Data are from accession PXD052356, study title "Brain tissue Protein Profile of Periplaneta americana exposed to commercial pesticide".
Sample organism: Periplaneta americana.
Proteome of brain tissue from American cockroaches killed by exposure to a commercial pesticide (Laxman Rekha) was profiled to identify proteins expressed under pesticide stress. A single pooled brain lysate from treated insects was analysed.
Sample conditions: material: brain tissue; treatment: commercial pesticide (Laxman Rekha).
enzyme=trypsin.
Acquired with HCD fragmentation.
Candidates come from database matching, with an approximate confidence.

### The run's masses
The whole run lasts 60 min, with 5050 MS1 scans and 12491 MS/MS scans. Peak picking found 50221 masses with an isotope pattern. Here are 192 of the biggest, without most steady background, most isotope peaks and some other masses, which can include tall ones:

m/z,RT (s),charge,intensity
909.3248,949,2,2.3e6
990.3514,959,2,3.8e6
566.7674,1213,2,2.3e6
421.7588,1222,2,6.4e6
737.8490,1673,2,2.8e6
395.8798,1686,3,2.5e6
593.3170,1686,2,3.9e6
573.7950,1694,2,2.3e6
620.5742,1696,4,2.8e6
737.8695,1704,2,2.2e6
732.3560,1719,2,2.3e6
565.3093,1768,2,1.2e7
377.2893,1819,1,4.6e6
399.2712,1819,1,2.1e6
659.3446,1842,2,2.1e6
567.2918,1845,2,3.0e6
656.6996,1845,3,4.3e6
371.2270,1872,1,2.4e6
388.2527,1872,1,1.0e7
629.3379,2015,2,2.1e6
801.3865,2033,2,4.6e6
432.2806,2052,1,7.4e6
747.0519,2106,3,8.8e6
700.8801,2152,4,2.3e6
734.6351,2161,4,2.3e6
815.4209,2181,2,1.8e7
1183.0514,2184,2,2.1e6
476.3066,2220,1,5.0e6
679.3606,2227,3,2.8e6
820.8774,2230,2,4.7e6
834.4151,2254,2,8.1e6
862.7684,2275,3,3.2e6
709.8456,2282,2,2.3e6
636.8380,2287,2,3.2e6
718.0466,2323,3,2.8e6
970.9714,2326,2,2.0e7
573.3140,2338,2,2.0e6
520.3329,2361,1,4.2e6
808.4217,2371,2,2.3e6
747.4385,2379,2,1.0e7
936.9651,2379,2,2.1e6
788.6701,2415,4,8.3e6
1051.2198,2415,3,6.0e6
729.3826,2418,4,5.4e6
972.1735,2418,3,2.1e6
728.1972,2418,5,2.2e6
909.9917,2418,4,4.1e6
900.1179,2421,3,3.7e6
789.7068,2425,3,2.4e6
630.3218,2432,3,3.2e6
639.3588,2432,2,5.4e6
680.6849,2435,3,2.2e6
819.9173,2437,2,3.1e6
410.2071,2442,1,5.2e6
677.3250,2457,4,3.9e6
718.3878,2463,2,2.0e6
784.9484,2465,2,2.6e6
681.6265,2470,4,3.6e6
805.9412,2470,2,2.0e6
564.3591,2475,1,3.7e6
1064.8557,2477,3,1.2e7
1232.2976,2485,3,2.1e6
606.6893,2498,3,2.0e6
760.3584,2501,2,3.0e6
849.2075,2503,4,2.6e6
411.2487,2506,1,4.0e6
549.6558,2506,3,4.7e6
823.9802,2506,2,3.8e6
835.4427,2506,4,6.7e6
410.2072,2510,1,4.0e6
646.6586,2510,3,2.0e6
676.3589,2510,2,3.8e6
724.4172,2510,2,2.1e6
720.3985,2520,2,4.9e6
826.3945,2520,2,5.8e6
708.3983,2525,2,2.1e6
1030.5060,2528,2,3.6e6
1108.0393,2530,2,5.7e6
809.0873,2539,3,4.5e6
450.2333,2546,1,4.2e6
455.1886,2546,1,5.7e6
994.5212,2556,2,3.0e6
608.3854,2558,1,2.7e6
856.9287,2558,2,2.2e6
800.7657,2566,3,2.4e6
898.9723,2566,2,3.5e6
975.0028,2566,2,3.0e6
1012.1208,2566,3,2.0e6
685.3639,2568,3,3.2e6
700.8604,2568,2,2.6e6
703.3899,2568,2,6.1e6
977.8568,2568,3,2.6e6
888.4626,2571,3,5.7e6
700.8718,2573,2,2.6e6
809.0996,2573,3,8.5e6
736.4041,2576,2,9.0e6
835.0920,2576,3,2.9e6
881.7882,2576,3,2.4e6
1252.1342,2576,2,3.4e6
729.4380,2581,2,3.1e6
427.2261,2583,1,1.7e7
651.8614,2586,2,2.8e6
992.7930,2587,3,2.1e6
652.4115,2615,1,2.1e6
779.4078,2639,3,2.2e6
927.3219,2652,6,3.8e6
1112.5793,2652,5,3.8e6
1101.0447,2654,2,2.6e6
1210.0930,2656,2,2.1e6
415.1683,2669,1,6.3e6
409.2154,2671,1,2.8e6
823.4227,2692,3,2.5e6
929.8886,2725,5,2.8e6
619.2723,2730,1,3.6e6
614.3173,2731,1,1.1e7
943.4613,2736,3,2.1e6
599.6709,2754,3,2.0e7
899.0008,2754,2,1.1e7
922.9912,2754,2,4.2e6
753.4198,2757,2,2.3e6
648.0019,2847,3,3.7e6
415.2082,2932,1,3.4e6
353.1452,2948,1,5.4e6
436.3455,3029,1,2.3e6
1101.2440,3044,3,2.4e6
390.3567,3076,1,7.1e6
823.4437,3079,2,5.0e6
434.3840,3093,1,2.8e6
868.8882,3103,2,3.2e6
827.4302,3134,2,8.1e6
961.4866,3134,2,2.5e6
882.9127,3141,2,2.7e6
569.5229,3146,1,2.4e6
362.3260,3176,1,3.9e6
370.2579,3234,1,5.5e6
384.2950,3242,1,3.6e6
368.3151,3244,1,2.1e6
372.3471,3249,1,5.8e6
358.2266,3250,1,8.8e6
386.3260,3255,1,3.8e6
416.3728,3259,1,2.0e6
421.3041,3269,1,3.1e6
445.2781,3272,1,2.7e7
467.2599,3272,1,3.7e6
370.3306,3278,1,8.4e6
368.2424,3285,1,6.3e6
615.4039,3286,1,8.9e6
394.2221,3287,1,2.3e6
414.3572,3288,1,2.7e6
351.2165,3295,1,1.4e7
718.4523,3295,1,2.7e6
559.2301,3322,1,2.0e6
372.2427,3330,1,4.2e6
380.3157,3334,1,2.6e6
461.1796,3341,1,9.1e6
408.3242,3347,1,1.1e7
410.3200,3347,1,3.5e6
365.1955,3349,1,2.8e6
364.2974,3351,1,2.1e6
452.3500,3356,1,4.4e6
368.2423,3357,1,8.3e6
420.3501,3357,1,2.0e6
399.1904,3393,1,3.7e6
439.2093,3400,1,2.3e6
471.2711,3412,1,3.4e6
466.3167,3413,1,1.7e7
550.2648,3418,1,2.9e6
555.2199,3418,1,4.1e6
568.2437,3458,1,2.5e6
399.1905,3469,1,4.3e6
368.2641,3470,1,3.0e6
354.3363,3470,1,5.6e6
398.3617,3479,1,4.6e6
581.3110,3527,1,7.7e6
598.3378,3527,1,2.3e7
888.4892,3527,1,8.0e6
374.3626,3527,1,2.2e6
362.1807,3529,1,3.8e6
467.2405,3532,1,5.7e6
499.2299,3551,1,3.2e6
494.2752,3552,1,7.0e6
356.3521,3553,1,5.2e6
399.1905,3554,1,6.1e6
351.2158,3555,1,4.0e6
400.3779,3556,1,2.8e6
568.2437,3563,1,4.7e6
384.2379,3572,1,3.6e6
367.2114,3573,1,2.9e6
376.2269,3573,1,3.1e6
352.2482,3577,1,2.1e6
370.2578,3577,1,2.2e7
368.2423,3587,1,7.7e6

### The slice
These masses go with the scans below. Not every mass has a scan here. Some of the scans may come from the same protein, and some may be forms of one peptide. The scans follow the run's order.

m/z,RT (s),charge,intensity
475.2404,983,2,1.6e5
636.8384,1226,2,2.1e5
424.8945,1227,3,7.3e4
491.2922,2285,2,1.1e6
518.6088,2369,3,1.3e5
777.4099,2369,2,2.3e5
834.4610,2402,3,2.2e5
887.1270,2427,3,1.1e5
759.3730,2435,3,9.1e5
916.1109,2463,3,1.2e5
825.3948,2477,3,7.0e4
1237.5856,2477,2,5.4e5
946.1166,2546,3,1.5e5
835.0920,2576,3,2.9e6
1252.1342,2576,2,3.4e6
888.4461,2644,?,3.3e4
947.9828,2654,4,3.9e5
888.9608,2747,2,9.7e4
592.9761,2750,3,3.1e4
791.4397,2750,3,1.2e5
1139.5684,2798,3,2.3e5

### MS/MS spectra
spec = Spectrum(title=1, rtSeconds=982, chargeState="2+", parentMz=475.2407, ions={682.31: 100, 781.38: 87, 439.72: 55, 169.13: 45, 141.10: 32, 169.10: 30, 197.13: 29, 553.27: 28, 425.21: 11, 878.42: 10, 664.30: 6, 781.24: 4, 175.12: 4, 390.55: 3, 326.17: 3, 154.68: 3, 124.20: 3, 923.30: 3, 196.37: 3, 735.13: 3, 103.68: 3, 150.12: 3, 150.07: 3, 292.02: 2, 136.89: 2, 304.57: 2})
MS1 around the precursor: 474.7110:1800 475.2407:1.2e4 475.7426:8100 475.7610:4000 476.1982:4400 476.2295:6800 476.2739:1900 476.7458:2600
Fragment matches:
ion	m/z
y1	175.12
y3	425.21
y4	553.27
y5	682.31
y6	781.38
y7++	439.72
b2	169.10
y5-H2O	664.30
a2	141.10
int. PV-CO	169.13
int. PV	197.13
int. PVE	326.17
Best candidate: APVEQYSR
Conf.: high, 99%
Alternative assignments: nothing close
From: Transferrin (H2F490)

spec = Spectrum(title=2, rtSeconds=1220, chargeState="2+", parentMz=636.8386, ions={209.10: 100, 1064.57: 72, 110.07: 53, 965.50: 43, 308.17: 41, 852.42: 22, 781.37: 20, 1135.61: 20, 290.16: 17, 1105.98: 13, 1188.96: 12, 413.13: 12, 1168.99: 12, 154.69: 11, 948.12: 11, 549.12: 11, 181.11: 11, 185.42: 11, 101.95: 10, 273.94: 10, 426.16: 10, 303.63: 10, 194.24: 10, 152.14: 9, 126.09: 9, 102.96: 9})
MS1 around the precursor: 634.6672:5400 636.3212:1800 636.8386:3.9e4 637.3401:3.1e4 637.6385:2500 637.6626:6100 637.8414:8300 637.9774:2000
Fragment matches:
ion	m/z
y8	852.42
y10	1064.57
y11	1135.61
b2	209.10
b3	308.17
b3-H2O	290.16
a2	181.11
immonium H	110.07
Best candidate: HAVLAAGDLYSR
Conf.: fairly high, 90%
Alternative assignments: nothing close
From: Transferrin (H2F490)

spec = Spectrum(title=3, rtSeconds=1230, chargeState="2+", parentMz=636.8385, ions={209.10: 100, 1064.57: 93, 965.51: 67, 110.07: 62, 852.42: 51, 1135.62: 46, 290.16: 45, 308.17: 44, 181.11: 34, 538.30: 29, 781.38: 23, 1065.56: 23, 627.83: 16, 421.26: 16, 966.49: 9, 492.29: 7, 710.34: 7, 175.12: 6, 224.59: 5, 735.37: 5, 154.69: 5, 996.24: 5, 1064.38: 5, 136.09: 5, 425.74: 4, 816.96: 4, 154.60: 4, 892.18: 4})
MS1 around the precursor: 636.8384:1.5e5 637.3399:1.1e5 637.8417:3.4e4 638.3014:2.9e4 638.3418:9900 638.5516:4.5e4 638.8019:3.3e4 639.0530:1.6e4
The same precursor as scan 2 and at about the same time. Recurring here: that scan's b2, b3, y8, y10 and y11.
Fragment matches:
ion	m/z
y1	175.12
y4	538.30
y6	710.34
y7	781.38
y8	852.42
y9	965.51
y10	1064.57
y11	1135.62
b2	209.10
b3	308.17
b4	421.26
b5	492.29
b8	735.37
b3-H2O	290.16
a2	181.11
parent-H2O++	627.83
immonium H	110.07
Best candidate: HAVLAAGDLYSR
Conf.: high, 99%
Alternative assignments: nothing close
From: Transferrin (H2F490)

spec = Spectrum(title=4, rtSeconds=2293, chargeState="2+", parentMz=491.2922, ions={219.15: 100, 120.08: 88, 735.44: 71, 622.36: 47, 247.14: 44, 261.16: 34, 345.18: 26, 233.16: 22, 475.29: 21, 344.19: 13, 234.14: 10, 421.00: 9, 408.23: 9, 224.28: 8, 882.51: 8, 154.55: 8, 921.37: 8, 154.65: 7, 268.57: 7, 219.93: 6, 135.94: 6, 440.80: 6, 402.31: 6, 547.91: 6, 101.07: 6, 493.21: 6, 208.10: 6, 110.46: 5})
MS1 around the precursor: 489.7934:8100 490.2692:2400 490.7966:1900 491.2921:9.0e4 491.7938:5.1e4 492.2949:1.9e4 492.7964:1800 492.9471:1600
Fragment matches:
ion	m/z
y6	735.44
y7	882.51
b2	247.14
b5	622.36
a2	219.15
int. VYLV	475.29
immonium F	120.08
Best candidate: VFVYLVNK
Conf.: medium, 65%
Alternative assignments: anything else, very low, 35%
From: Activating signal cointegrator 1 complex subunit 2 (ANN_14402, A0ABQ8SXP6), if the peptide is right

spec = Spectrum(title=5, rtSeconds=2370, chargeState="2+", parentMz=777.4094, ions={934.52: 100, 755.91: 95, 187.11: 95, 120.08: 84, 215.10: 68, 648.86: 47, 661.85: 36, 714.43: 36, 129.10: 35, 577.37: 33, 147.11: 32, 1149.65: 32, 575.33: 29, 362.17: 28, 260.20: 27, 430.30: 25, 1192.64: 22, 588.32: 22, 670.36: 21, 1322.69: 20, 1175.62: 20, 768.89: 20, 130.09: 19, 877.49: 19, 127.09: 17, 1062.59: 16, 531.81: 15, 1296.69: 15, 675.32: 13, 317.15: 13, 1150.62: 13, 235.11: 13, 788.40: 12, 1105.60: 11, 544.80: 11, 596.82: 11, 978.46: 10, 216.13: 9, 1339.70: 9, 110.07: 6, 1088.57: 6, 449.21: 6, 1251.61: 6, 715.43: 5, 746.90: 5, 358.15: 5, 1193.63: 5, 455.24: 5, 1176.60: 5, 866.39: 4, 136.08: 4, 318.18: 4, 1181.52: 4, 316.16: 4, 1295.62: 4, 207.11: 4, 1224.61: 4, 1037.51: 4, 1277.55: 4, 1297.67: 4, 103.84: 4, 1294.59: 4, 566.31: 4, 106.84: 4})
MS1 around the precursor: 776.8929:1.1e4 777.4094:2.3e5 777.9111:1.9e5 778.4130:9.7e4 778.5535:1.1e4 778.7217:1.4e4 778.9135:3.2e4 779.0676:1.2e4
Fragment matches:
ion	m/z
y1	147.11
y2	260.20
y4	430.30
y5	577.37
y6	714.43
y7	877.49
y8	934.52
y9	1105.60
y10	1192.64
y10++	596.82
y11	1339.70
y11++	670.36
b2	215.10
b3	362.17
b4	449.21
b10	1181.52
y1-H2O	129.10
y1-NH3	130.09
y9-NH3	1088.57
y9-NH3++	544.80
y10-NH3	1175.62
y10-NH3++	588.32
y11-NH3	1322.69
y11-NH3++	661.85
a2	187.11
parent-NH3++	768.89
int. FS-CO	207.11
int. FS	235.11
int. SK(+43.01)G	316.16
int. GYH	358.15
int. HFGL	455.24
immonium H	110.07
immonium F	120.08
immonium Y	136.08
Best candidate: DVFSK(+43.01)GYHFGLLK
Conf.: fairly high, 90%
Alternative assignments: nothing close
From: Per a 19 allergen (A0A9E7VBS4)

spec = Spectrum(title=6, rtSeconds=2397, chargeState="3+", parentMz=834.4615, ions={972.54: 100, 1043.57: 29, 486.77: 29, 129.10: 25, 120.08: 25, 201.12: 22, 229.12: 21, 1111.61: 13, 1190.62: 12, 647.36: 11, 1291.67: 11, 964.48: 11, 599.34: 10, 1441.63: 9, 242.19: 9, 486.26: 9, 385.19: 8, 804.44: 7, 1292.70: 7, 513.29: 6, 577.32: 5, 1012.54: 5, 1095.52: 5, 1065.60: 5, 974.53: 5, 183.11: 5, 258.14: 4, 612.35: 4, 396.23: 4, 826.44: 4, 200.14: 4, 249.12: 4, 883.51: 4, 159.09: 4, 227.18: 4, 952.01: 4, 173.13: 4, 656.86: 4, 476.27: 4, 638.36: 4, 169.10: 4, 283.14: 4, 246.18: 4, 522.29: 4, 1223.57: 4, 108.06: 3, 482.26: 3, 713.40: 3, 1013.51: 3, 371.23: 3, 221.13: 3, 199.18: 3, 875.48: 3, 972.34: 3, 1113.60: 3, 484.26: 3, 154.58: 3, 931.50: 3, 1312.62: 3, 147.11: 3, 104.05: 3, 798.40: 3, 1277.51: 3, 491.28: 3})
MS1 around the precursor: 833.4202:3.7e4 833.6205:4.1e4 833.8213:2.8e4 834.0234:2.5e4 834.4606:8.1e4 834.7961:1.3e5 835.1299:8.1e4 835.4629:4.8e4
Fragment matches:
ion	m/z
y1	147.11
y2	246.18
y4	476.27
y5	577.32
y7	804.44
y8	875.48
y9	972.54
y9++	486.77
y10	1043.57
y10++	522.29
y11	1190.62
y12	1291.67
y18++	952.01
b2	229.12
b5	486.26
b6	599.34
b10	1012.54
b11	1111.61
y1-H2O	129.10
y10-H2O++	513.29
b13-H2O++	647.36
a2	201.12
int. AP	169.10
int. TF-CO	221.13
int. LK	242.19
int. TF	249.12
int. TGV	258.14
int. PAN	283.14
int. TGVL	371.23
int. PGMV	385.19
int. PANL	396.23
int. PGMVV	484.26
immonium M	104.05
immonium F	120.08
Best candidate: VETGVLKPGMVVTFAPANLTTEVK
Conf.: high, 99%
Alternative assignments: nothing close
From: Elongation factor 1-alpha (O02460)

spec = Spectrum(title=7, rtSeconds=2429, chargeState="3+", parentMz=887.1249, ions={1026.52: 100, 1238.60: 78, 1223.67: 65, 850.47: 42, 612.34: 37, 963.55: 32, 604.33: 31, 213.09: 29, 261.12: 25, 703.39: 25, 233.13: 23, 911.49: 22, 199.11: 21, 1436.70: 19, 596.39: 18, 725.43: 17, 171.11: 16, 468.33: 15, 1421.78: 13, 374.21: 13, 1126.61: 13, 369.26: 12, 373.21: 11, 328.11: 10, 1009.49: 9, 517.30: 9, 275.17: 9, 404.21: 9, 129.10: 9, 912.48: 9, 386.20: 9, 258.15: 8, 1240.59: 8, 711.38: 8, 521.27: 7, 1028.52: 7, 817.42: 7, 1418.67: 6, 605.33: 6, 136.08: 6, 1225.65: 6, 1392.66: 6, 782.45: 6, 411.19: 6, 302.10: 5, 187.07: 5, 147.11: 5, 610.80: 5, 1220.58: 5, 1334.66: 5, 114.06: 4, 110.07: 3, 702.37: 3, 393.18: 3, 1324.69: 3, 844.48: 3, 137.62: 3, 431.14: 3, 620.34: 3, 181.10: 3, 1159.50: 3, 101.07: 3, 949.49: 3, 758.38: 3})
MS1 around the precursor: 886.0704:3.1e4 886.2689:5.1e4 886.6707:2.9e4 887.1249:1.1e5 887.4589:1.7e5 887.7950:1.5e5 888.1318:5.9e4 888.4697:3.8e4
Fragment matches:
ion	m/z
y1	147.11
y2	275.17
y3	404.21
y4	517.30
y5	604.33
y6	703.39
y7	850.47
y8	963.55
y9	1126.61
y10	1223.67
y10++	612.34
y12	1421.78
y12++	711.38
y14++	817.42
b3	369.26
b4	468.33
b5	596.39
b6	725.43
b7	782.45
b8	911.49
b9	1026.52
b11	1238.60
b13	1436.70
b18++	1028.52
y1-H2O	129.10
y2-NH3	258.15
y3-H2O	386.20
y12-H2O++	702.37
b9-NH3	1009.49
b11-H2O	1220.58
b11-H2O++	610.80
b13-H2O	1418.67
b14-H2O++	758.38
int. PT-CO	171.11
int. PT-H2O	181.10
int. EG	187.07
int. PT	199.11
int. DP	213.09
int. PY-CO	233.13
int. PY	261.12
int. GED	302.10
int. DPD	328.11
int. PYL	374.21
int. PDPT	411.19
int. EGED	431.14
int. PYLF	521.27
int. PYLFV	620.34
immonium Q	101.07
immonium Y	136.08
Best candidate: RVIVQEGEDPDPTPYLFVSLEQK
Conf.: high, 99%
Alternative assignments: nothing close
From: Myosin heavy chain, muscle (ANN_16030, A0ABQ8SHU0)

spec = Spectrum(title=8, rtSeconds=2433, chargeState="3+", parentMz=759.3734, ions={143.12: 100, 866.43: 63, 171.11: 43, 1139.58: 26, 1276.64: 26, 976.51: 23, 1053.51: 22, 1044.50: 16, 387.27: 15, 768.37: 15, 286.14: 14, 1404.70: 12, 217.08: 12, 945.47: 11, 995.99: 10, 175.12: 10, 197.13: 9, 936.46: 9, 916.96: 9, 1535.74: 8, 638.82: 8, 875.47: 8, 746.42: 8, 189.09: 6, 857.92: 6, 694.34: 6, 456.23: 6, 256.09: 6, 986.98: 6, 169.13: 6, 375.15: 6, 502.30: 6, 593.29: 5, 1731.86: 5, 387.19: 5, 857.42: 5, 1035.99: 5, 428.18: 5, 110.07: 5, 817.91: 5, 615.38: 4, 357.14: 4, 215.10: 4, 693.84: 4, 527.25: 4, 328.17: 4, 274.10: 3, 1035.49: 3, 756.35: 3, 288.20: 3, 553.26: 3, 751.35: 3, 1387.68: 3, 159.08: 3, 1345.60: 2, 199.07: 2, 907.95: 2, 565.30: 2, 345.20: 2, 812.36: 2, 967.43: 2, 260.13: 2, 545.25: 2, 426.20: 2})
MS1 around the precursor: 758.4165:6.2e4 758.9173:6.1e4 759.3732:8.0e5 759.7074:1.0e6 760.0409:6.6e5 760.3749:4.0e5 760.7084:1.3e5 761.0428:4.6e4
Fragment matches:
ion	m/z
y1	175.12
y2	288.20
y3	387.27
y4	502.30
y5	615.38
y6	746.42
y7	875.47
y8	976.51
y9	1139.58
y10	1276.64
y10++	638.82
y11	1404.70
y12	1535.74
y12++	768.37
y13++	817.91
y14	1731.86
y14++	866.43
y15++	916.96
y16++	945.47
y17++	995.99
y18++	1053.51
b2	171.11
b3	286.14
b4	387.19
b6	545.25
y11-H2O++	693.84
y11-NH3++	694.34
y14-H2O++	857.42
y14-NH3++	857.92
y15-H2O++	907.95
y16-H2O++	936.46
y17-H2O++	986.98
y18-H2O++	1044.50
b5-H2O	426.20
b6-H2O	527.25
a2	143.12
int. TG	159.08
int. PV-CO	169.13
int. DT-CO	189.09
int. PV	197.13
int. DT-H2O	199.07
int. VD	215.10
int. DT	217.08
int. DTG-H2O	256.09
int. DTG	274.10
int. PVM	328.17
int. DTGT	375.15
int. PVMQ	456.23
int. PVMQH	593.29
int. PVMQHY	756.35
immonium H	110.07
Best candidate: AVDTGTPVMQHYTEMLDVIR
Conf.: high, 99%
Alternative assignments: nothing close
From: Transferrin (H2F490)

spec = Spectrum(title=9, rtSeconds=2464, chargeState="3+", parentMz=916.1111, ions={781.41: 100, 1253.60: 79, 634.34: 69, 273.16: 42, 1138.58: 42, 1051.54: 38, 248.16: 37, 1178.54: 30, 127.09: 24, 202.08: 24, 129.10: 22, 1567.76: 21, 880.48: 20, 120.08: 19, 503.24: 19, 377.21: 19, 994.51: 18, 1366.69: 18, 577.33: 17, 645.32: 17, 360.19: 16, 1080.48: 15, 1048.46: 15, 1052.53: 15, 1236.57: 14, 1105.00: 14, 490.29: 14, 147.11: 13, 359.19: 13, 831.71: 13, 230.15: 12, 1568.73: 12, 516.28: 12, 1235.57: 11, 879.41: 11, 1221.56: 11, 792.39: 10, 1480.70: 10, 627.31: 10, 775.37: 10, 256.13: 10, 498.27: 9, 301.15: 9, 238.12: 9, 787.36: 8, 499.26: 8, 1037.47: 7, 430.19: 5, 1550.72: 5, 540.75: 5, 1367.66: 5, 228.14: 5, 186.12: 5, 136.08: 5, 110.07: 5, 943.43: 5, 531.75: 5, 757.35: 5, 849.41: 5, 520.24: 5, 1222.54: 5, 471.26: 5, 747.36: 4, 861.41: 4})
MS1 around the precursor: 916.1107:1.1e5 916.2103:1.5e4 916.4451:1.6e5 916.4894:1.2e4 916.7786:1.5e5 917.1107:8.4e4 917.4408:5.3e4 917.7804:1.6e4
Fragment matches:
ion	m/z
y1	147.11
y2	248.16
y3	377.21
y4	490.29
y5	577.33
y6	634.34
y7	781.41
y8	880.48
y9	994.51
y10	1051.54
y11	1138.58
y12	1253.60
y12++	627.31
y13	1366.69
y15	1567.76
b2	273.16
b3	360.19
b5	516.28
b6	645.32
b7	792.39
b8	879.41
b11	1080.48
b11++	540.75
b15++	747.36
y1-H2O	129.10
y2-H2O	230.15
y3-H2O	359.19
y12-NH3	1236.57
y15-NH3	1550.72
b2-NH3	256.13
b5-H2O	498.27
b5-NH3	499.26
b7-NH3	775.37
b8-H2O	861.41
b10-H2O++	503.24
b11-H2O++	531.75
int. SN	202.08
int. NL	228.14
int. VSN	301.15
int. SNLD	430.19
immonium F	120.08
Best candidate: TK(+43.01)SGVEFSSGGVSNLDSGNVFGSLETK
Conf.: fairly high, 90%
Alternative assignments: nothing close
From: Per a 19 allergen (A0A9E7VBS4)

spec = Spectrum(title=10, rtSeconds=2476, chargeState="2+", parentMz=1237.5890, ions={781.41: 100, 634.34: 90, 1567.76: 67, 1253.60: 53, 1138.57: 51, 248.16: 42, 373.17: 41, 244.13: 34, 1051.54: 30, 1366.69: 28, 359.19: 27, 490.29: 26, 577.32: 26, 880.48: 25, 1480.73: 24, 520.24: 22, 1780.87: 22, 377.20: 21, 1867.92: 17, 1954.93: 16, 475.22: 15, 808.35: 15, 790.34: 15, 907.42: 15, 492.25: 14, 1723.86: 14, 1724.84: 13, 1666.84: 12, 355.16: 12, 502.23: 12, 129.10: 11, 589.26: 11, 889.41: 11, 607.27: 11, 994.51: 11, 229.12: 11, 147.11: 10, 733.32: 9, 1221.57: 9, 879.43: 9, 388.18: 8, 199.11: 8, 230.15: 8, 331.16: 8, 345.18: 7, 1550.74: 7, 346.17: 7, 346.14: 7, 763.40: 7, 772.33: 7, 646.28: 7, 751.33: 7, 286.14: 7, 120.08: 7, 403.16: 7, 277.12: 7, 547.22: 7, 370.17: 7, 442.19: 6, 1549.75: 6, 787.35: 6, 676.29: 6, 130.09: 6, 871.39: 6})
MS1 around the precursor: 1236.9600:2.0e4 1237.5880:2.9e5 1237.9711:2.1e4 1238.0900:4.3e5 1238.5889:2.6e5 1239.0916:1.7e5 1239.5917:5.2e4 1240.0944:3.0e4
Against scan 9, the neutral mass is about 272.15 Da lighter. The peaks in common include that scan's y7, y8, y9, y10, y11, y12, y13 and y15. Shifted by that mass: that scan's b5 to 244.13 (b3 here), b6 to 373.17 (b4 here), b7 to 520.24 (b5 here), b8 to 607.27 (b6 here), b11 to 808.35 (b9 here).
Fragment matches:
ion	m/z
y1	147.11
y2	248.16
y3	377.20
y4	490.29
y5	577.32
y6	634.34
y7	781.41
y8	880.48
y9	994.51
y10	1051.54
y11	1138.57
y12	1253.60
y13	1366.69
y14	1480.73
y15	1567.76
y16	1666.84
y17	1723.86
y18	1780.87
y19	1867.92
y20	1954.93
b3	244.13
b4	373.17
b5	520.24
b6	607.27
b8	751.33
b9	808.35
b10	907.42
b13	1221.57
y1-H2O	129.10
y1-NH3	130.09
y2-H2O	230.15
y3-H2O	359.19
y7-H2O	763.40
y15-H2O	1549.75
y15-NH3	1550.74
b4-H2O	355.16
b5-H2O	502.23
b6-H2O	589.26
b7-H2O	676.29
b8-H2O	733.32
b9-H2O	790.34
b10-H2O	889.41
a4	345.18
a5	492.25
int. VE	229.12
int. EF	277.12
int. GVE	286.14
immonium F	120.08
Best candidate: SGVEFSSGGVSNLDSGNVFGSLETK
Conf.: high, 99%
Alternative assignments: nothing close
From: Per a 19 allergen (A0A9E7VBS4)

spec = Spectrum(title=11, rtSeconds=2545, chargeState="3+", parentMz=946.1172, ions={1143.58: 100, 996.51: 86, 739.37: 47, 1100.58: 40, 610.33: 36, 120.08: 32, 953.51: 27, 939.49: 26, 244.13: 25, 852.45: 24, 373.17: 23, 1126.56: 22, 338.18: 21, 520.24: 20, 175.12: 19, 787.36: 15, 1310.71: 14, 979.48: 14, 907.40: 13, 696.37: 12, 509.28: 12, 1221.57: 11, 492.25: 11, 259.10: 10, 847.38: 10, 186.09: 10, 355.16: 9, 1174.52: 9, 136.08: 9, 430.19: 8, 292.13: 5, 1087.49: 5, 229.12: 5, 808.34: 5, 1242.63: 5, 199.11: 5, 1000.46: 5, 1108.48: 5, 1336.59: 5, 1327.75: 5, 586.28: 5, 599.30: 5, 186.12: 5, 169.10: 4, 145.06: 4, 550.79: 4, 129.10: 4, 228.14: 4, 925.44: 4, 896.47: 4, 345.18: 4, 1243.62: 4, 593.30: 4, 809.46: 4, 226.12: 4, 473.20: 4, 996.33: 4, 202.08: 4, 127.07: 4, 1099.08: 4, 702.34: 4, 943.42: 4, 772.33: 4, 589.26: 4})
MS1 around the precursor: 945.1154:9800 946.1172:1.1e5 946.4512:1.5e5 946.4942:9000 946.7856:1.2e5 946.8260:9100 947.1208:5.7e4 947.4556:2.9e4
Relative to scan 10, this peptide measures about 362.17 Da heavier. Shared peaks include that scan's b3, b4, b5, b9 and b13. Shifted by that mass: that scan's y1 to 509.28 (y3 here), y2 to 610.33 (y4 here), y3 to 739.37 (y5 here), y4 to 852.45 (y6 here), y5 to 939.49 (y7 here).
Fragment matches:
ion	m/z
y1	175.12
y2	338.18
y3	509.28
y4	610.33
y5	739.37
y6	852.45
y7	939.49
y8	996.51
y9	1143.58
b2	145.06
b3	244.13
b4	373.17
b5	520.24
b9	808.34
b12	1108.48
b13	1221.57
b14	1336.59
y4-NH3	593.30
y8-NH3	979.48
y9-NH3	1126.56
b3-H2O	226.12
b4-H2O	355.16
b6-H2O	589.26
a4	345.18
a5	492.25
int. SN	202.08
int. NL	228.14
int. VE	229.12
int. SGN	259.10
int. FGS	292.13
int. SNLD	430.19
immonium F	120.08
immonium Y	136.08
Best candidate: SGVEFSSGGVSNLDSGNVFGSLETK(+43.01)YR
Conf.: fairly high, 90%
Alternative assignments: nothing close
From: Per a 19 allergen (A0A9E7VBS4)

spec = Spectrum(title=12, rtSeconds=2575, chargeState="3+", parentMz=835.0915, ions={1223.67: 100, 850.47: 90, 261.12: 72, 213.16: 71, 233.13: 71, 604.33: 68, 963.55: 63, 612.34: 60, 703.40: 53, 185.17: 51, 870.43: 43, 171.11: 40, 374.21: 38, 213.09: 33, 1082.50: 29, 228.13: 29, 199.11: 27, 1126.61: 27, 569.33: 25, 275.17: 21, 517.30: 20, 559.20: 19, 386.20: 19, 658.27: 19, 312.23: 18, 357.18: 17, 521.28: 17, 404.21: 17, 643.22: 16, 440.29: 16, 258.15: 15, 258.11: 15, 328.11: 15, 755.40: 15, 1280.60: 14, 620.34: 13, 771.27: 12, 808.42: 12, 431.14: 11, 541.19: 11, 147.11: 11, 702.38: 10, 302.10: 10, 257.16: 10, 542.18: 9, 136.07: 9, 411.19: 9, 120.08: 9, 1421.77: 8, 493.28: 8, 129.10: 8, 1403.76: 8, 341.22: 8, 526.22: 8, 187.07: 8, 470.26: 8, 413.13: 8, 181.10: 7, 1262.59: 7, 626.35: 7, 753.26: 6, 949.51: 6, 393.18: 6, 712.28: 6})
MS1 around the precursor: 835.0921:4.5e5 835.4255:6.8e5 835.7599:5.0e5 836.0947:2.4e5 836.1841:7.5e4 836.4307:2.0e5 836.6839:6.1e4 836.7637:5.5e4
Compared with scan 7, this peptide measures about 156.10 Da lighter. The peaks in common include scan 7's y5, y6, y7, y8, y9, y10, y10++ and y12. Shifted by that mass: scan 7's b3 to 213.16 (b2 here), b4 to 312.23 (b3 here), b5 to 440.29 (b4 here), b6 to 569.33 (b5 here), b7 to 626.35 (b6 here).
Fragment matches:
ion	m/z
y1	147.11
y2	275.17
y3	404.21
y4	517.30
y5	604.33
y6	703.40
y7	850.47
y8	963.55
y9	1126.61
y10	1223.67
y10++	612.34
y12	1421.77
b2	213.16
b3	312.23
b4	440.29
b5	569.33
b6	626.35
b7	755.40
b10	1082.50
b12	1280.60
y1-H2O	129.10
y2-H2O	257.16
y2-NH3	258.15
y3-H2O	386.20
y12-H2O	1403.76
y12-H2O++	702.38
y14-H2O++	808.42
b12-H2O	1262.59
a2	185.17
int. PT-CO	171.11
int. PT-H2O	181.10
int. EG	187.07
int. PT	199.11
int. DP	213.09
int. VQ	228.13
int. PY-CO	233.13
int. QE	258.11
int. PY	261.12
int. GED	302.10
int. DPD	328.11
int. IVQ	341.22
int. VQE	357.18
int. PYL	374.21
int. PDPT	411.19
int. EGED	431.14
int. IVQE	470.26
int. PYLF	521.28
int. PYLFV	620.34
immonium F	120.08
immonium Y	136.07
Best candidate: VIVQEGEDPDPTPYLFVSLEQK
Conf.: high, 99%
Alternative assignments: nothing close
From: Myosin heavy chain, muscle (ANN_16030, A0ABQ8SHU0)

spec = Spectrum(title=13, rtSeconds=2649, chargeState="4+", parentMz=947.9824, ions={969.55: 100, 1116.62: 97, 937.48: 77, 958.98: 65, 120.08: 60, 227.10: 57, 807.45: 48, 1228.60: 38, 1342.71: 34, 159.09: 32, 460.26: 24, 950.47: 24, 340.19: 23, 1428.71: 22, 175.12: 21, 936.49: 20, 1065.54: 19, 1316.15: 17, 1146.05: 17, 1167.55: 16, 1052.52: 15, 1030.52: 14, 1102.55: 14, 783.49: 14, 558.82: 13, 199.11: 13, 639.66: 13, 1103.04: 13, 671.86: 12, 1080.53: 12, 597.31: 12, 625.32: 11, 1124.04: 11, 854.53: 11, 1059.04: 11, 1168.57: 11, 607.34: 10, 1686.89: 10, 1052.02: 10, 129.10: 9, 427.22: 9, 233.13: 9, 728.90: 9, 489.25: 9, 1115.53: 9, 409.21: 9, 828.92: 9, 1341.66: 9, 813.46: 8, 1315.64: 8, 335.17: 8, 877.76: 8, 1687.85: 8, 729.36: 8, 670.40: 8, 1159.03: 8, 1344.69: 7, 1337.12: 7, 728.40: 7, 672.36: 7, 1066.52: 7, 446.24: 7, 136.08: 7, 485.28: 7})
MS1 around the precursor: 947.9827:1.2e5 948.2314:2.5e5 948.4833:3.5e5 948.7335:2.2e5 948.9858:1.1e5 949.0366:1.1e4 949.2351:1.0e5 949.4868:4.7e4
Fragment matches: none
Best candidate: unknown

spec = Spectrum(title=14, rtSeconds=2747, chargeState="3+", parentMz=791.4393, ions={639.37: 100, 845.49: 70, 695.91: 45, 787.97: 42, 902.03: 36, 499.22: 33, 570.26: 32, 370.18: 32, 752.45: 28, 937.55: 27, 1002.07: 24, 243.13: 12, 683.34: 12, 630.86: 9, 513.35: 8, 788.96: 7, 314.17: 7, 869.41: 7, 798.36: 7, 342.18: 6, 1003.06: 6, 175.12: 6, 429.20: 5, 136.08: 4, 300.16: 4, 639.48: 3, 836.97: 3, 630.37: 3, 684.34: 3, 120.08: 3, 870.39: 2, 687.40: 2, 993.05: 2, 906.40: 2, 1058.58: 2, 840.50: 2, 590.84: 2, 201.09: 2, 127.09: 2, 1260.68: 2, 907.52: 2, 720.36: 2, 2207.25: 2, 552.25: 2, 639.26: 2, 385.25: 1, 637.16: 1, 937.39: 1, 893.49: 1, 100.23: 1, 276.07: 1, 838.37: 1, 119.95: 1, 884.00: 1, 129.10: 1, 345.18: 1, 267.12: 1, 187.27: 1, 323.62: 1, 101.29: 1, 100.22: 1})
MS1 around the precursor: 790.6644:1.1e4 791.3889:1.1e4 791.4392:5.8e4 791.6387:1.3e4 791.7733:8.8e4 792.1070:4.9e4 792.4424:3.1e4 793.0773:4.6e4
Fragment matches:
ion	m/z
y1	175.12
y4	513.35
y7	840.50
y10++	590.84
y11++	639.37
y12++	695.91
y13++	752.45
y14++	787.97
y15++	845.49
y16++	902.03
y17++	937.55
y18++	1002.07
b3	370.18
b4	499.22
b5	570.26
b6	683.34
b7	798.36
b8	869.41
y11-H2O++	630.37
y11-NH3++	630.86
y12-NH3++	687.40
y15-NH3++	836.97
b5-H2O	552.25
a3	342.18
int. EA	201.09
int. IE	243.13
int. ALD	300.16
int. IEA	314.17
int. EALD	429.20
Best candidate: C(+39.99)LIEALDAILPPSRPTEKPLR
Conf.: medium, 70%
Alternative assignments: anything else, very low, 30%
From: Elongation factor 1-alpha (O02460), if the peptide is right

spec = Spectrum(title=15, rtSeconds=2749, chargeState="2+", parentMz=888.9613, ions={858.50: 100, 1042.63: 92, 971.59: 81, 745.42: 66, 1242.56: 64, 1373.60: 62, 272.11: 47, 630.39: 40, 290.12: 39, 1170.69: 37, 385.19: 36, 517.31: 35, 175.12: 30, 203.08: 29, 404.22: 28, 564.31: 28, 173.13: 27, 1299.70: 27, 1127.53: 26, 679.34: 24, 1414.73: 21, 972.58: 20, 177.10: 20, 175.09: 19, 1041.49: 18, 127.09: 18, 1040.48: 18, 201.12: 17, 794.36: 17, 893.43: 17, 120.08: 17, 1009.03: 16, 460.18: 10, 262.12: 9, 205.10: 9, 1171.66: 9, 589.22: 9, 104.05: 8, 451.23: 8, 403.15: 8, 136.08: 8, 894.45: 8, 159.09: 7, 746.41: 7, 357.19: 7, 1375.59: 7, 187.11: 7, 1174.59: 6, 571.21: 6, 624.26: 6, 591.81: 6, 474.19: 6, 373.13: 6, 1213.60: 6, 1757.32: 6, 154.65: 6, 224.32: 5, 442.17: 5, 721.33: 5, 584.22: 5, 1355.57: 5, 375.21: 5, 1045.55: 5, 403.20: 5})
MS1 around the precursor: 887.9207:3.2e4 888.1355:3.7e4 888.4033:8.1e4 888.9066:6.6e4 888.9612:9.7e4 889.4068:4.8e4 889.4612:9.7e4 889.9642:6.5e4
Fragment matches:
ion	m/z
y1	175.12
y3	404.22
y4	517.31
y5	630.39
y6	745.42
y7	858.50
y8	971.59
y9	1042.63
y10	1170.69
b2	205.10
b3	262.12
b5-H2O	460.18
a2	177.10
int. DEQ	373.13
immonium F	120.08
Best candidate: GFGTDEQAIIDILTQR
Conf.: high, 99%
Alternative assignments: nothing close
From: Reverse transcriptase domain-containing protein (ANN_07437, A0ABQ8SYP9)
Likely co-fragmented peptide: AMSIMNSFVNDIFER [z=2] - b2 203.08, b3 290.12, b4 403.20, y3 451.23, y4 564.31, y5 679.34

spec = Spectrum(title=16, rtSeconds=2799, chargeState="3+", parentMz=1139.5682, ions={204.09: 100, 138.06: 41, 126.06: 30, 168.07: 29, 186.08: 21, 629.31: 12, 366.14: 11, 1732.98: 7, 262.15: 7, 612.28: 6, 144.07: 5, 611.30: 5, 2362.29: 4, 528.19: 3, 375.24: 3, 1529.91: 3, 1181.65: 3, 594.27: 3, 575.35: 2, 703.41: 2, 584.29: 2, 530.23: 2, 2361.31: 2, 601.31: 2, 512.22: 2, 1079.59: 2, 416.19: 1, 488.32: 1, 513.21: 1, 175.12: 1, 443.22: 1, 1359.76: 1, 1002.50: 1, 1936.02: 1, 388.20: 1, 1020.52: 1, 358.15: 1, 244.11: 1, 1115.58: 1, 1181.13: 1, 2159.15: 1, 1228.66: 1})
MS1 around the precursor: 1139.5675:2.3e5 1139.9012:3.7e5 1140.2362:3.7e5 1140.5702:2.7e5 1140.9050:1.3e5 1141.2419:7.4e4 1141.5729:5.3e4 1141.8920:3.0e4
Fragment matches:
ion	m/z
y1	175.12
y2	262.15
y3	375.24
y4	488.32
y5	575.35
y6	703.41
y13	1529.91
b4	416.19
b5	530.23
b6	629.31
b9	1002.50
b10	1115.58
b11	1228.66
b5-H2O	512.22
b5-NH3	513.21
b6-H2O	611.30
b6-NH3	612.28
a4	388.20
a6	601.31
ox HexNAc fragment	138.06
ox HexNAc fragment	144.07
ox HexNAc-2H2O	168.07
ox HexNAc-H2O	186.08
ox HexNAc	204.09
ox HexHexNAc	366.14
ox Hex2HexNAc	528.19
Y0++	1079.59
Y1++	1181.13
Y1	2361.31
int. GW	244.11
int. GWN	358.15
int. LNQS	443.22
Best candidate: TAGWNVPLYLLLNQSLISR carrying about 1257 Da of N-glycan of unsettled composition, taking the precursor as the M+1 isotope peak
Conf.: fairly high, 90%
Alternative assignments: nothing close
From: Transferrin (H2F490)

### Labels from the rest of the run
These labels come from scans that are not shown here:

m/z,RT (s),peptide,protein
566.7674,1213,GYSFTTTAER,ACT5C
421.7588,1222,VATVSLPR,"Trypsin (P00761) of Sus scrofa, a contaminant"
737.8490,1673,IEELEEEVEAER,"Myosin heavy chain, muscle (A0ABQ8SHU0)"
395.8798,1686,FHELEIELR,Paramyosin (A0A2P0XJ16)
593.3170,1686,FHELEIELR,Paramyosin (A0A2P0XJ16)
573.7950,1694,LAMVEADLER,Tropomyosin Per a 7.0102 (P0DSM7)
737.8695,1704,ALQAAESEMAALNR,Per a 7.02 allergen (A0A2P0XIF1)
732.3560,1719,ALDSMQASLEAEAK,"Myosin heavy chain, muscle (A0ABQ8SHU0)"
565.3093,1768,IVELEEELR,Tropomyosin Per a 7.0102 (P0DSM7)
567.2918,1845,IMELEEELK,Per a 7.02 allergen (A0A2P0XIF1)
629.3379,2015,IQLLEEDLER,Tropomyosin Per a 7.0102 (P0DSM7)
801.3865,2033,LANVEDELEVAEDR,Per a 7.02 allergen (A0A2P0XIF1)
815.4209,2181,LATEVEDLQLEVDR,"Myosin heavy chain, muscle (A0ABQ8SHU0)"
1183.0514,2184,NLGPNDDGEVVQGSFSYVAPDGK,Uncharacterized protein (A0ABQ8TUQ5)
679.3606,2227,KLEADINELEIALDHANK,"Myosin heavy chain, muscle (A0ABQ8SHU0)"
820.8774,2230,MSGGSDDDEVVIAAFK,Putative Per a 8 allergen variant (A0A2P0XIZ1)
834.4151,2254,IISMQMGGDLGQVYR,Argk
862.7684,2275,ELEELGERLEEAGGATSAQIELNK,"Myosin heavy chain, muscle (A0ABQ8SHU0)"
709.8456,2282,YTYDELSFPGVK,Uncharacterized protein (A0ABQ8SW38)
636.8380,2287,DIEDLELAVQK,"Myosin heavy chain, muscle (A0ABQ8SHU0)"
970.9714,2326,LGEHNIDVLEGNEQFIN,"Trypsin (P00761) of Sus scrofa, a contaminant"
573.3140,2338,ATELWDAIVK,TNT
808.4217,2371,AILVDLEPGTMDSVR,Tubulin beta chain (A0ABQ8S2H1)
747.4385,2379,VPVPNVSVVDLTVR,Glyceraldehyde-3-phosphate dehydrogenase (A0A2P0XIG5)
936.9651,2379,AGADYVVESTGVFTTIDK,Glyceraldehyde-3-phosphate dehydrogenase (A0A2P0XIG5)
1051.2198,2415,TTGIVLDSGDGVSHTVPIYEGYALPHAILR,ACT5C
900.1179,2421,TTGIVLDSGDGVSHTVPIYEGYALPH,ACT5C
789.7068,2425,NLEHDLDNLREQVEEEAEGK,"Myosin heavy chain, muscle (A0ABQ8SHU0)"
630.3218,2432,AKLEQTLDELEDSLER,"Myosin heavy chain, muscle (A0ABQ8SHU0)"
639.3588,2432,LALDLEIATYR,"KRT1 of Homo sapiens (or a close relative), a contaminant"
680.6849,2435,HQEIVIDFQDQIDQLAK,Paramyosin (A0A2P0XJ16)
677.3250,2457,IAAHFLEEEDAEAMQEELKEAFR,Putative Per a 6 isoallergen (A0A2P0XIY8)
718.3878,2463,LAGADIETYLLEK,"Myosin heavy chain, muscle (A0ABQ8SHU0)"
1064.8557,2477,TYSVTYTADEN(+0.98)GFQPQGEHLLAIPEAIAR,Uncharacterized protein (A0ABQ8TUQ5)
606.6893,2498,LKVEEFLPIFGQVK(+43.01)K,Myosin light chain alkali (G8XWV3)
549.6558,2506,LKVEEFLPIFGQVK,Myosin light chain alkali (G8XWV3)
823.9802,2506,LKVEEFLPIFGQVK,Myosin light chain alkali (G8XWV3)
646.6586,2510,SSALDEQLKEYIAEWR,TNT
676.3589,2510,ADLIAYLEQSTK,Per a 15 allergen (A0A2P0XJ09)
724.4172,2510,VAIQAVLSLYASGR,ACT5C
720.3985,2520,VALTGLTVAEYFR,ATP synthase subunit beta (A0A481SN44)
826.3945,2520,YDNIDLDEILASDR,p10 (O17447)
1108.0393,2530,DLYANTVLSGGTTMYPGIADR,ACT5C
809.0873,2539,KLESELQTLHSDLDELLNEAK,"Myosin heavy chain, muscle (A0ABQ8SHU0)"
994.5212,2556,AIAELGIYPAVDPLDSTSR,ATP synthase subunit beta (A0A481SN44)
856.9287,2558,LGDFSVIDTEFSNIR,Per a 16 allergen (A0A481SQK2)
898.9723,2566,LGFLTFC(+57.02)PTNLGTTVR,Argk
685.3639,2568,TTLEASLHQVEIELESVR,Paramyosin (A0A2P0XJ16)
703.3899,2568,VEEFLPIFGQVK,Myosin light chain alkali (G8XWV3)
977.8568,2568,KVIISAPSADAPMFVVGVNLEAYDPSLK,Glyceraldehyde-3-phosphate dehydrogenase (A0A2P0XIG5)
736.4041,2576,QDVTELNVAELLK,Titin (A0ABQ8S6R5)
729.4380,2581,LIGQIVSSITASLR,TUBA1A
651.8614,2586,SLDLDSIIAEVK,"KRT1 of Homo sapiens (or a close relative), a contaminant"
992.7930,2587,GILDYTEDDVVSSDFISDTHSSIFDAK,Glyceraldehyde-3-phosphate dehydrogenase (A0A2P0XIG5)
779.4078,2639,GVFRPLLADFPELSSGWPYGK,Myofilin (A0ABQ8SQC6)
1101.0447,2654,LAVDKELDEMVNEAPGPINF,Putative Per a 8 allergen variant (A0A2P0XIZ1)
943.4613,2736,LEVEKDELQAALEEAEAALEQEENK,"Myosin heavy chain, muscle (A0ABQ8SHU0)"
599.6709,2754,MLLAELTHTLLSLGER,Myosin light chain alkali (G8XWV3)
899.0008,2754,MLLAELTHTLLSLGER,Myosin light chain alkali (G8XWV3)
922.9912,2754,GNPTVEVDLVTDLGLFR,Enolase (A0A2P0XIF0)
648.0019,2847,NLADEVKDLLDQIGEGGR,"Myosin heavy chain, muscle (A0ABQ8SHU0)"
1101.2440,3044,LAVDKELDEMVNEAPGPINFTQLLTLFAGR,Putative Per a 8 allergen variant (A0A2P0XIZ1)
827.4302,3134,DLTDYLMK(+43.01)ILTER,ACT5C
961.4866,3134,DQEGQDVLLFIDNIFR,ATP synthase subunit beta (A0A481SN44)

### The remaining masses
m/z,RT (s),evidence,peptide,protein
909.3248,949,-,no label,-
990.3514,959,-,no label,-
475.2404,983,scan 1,APVEQYSR,Transferrin (H2F490)
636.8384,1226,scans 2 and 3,HAVLAAGDLYSR,Transferrin (H2F490)
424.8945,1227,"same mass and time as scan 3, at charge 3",HAVLAAGDLYSR,Transferrin (H2F490)
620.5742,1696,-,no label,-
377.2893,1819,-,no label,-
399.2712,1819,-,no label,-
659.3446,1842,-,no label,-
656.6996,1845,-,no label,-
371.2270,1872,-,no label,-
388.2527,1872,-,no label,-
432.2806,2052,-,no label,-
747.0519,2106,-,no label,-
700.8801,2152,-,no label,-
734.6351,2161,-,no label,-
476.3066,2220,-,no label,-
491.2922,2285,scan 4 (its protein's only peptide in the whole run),VFVYLVNK (uncertain),"Activating signal cointegrator 1 complex subunit 2 (A0ABQ8SXP6), if the peptide is right (rests on one peptide)"
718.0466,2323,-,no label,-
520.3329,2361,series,"likely a PEG-type polymer or detergent, in a series 44.026 Da apart in neutral mass",-
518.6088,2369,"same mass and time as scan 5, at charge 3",DVFSK(+43.01)GYHFGLLK,Per a 19 allergen (A0A9E7VBS4)
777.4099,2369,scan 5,DVFSK(+43.01)GYHFGLLK,Per a 19 allergen (A0A9E7VBS4)
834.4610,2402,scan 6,VETGVLKPGMVVTFAPANLTTEVK,Elongation factor 1-alpha (O02460)
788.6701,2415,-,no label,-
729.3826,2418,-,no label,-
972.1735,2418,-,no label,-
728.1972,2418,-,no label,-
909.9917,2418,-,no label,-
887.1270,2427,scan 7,RVIVQEGEDPDPTPYLFVSLEQK,"Myosin heavy chain, muscle (A0ABQ8SHU0)"
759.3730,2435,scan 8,AVDTGTPVMQHYTEMLDVIR,Transferrin (H2F490)
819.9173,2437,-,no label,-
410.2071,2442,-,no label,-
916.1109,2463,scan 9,TK(+43.01)SGVEFSSGGVSNLDSGNVFGSLETK,Per a 19 allergen (A0A9E7VBS4)
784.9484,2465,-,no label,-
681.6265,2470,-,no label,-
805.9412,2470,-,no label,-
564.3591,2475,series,"likely a PEG-type polymer or detergent, in a series 44.026 Da apart in neutral mass",-
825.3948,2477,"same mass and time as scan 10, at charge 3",SGVEFSSGGVSNLDSGNVFGSLETK,Per a 19 allergen (A0A9E7VBS4)
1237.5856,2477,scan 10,SGVEFSSGGVSNLDSGNVFGSLETK,Per a 19 allergen (A0A9E7VBS4)
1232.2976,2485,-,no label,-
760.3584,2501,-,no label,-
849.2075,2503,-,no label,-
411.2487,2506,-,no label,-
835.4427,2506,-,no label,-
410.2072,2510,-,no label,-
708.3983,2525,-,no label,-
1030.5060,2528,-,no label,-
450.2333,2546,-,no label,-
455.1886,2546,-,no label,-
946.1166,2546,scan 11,SGVEFSSGGVSNLDSGNVFGSLETK(+43.01)YR,Per a 19 allergen (A0A9E7VBS4)
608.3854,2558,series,"likely a PEG-type polymer or detergent, in a series 44.026 Da apart in neutral mass",-
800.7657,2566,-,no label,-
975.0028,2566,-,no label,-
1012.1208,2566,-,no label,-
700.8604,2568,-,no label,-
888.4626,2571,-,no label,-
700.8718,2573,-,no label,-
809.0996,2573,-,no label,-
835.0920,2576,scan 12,VIVQEGEDPDPTPYLFVSLEQK,"Myosin heavy chain, muscle (A0ABQ8SHU0)"
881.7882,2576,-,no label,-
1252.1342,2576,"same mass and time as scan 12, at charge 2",VIVQEGEDPDPTPYLFVSLEQK,"Myosin heavy chain, muscle (A0ABQ8SHU0)"
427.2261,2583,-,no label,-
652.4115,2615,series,"likely a PEG-type polymer or detergent, in a series 44.026 Da apart in neutral mass",-
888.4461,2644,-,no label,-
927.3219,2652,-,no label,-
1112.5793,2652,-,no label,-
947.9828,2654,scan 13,no label,-
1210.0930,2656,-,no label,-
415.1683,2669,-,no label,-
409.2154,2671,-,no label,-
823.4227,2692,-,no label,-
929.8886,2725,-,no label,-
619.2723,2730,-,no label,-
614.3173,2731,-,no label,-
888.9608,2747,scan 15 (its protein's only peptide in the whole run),GFGTDEQAIIDILTQR,Reverse transcriptase domain-containing protein (A0ABQ8SYP9) (rests on one peptide)
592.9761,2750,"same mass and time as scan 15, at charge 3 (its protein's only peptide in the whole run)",GFGTDEQAIIDILTQR,Reverse transcriptase domain-containing protein (A0ABQ8SYP9) (rests on one peptide)
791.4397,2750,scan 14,C(+39.99)LIEALDAILPPSRPTEKPLR (uncertain),"Elongation factor 1-alpha (O02460), if the peptide is right"
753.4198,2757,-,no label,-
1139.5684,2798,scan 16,"TAGWNVPLYLLLNQSLISR carrying about 1257 Da of N-glycan of unsettled composition, taking the precursor as the M+1 isotope peak",Transferrin (H2F490)
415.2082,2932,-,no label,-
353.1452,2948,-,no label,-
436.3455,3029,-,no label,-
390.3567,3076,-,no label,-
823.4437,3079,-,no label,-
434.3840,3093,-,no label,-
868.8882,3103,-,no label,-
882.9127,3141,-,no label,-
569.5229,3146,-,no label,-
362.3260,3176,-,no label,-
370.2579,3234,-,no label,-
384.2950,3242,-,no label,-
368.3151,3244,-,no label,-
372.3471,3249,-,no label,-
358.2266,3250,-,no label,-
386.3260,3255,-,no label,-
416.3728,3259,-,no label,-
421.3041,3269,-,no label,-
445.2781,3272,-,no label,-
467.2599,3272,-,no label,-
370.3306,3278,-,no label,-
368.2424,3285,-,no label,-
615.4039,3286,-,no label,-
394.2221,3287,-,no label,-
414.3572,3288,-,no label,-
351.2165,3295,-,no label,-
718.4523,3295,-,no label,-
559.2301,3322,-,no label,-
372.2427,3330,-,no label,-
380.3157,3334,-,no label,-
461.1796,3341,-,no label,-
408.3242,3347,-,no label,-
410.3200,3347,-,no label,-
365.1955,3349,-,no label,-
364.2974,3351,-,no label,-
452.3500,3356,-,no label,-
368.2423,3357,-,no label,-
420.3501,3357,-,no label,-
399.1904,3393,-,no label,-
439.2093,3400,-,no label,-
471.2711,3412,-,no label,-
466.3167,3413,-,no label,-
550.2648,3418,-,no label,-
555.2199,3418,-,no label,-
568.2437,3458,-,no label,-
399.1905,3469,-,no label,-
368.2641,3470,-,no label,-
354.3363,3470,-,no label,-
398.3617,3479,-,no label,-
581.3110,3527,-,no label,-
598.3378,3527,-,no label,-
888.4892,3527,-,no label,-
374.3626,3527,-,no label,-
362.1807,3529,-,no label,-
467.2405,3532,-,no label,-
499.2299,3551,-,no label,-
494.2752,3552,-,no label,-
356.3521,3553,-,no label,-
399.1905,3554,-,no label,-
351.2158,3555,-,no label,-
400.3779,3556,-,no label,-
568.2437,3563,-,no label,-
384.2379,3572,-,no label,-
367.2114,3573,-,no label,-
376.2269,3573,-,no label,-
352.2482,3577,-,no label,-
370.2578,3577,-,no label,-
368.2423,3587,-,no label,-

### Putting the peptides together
- Scans 1, 2, 3, 8 and 16: 4 peptides of Transferrin (H2F490). These scans cover residues 484-502, 612-619, 646-657 and 685-704 of its 714 residues.
- Scans 5, 9, 10 and 11: 4 peptides of Per a 19 allergen (A0A9E7VBS4). These scans cover residues 15-27 and 34-62 of its 68 residues.
- Scans 7 and 12: 2 peptides of Myosin heavy chain, muscle (ANN_16030, A0ABQ8SHU0). These scans cover residues 3-25 of its 2648 residues.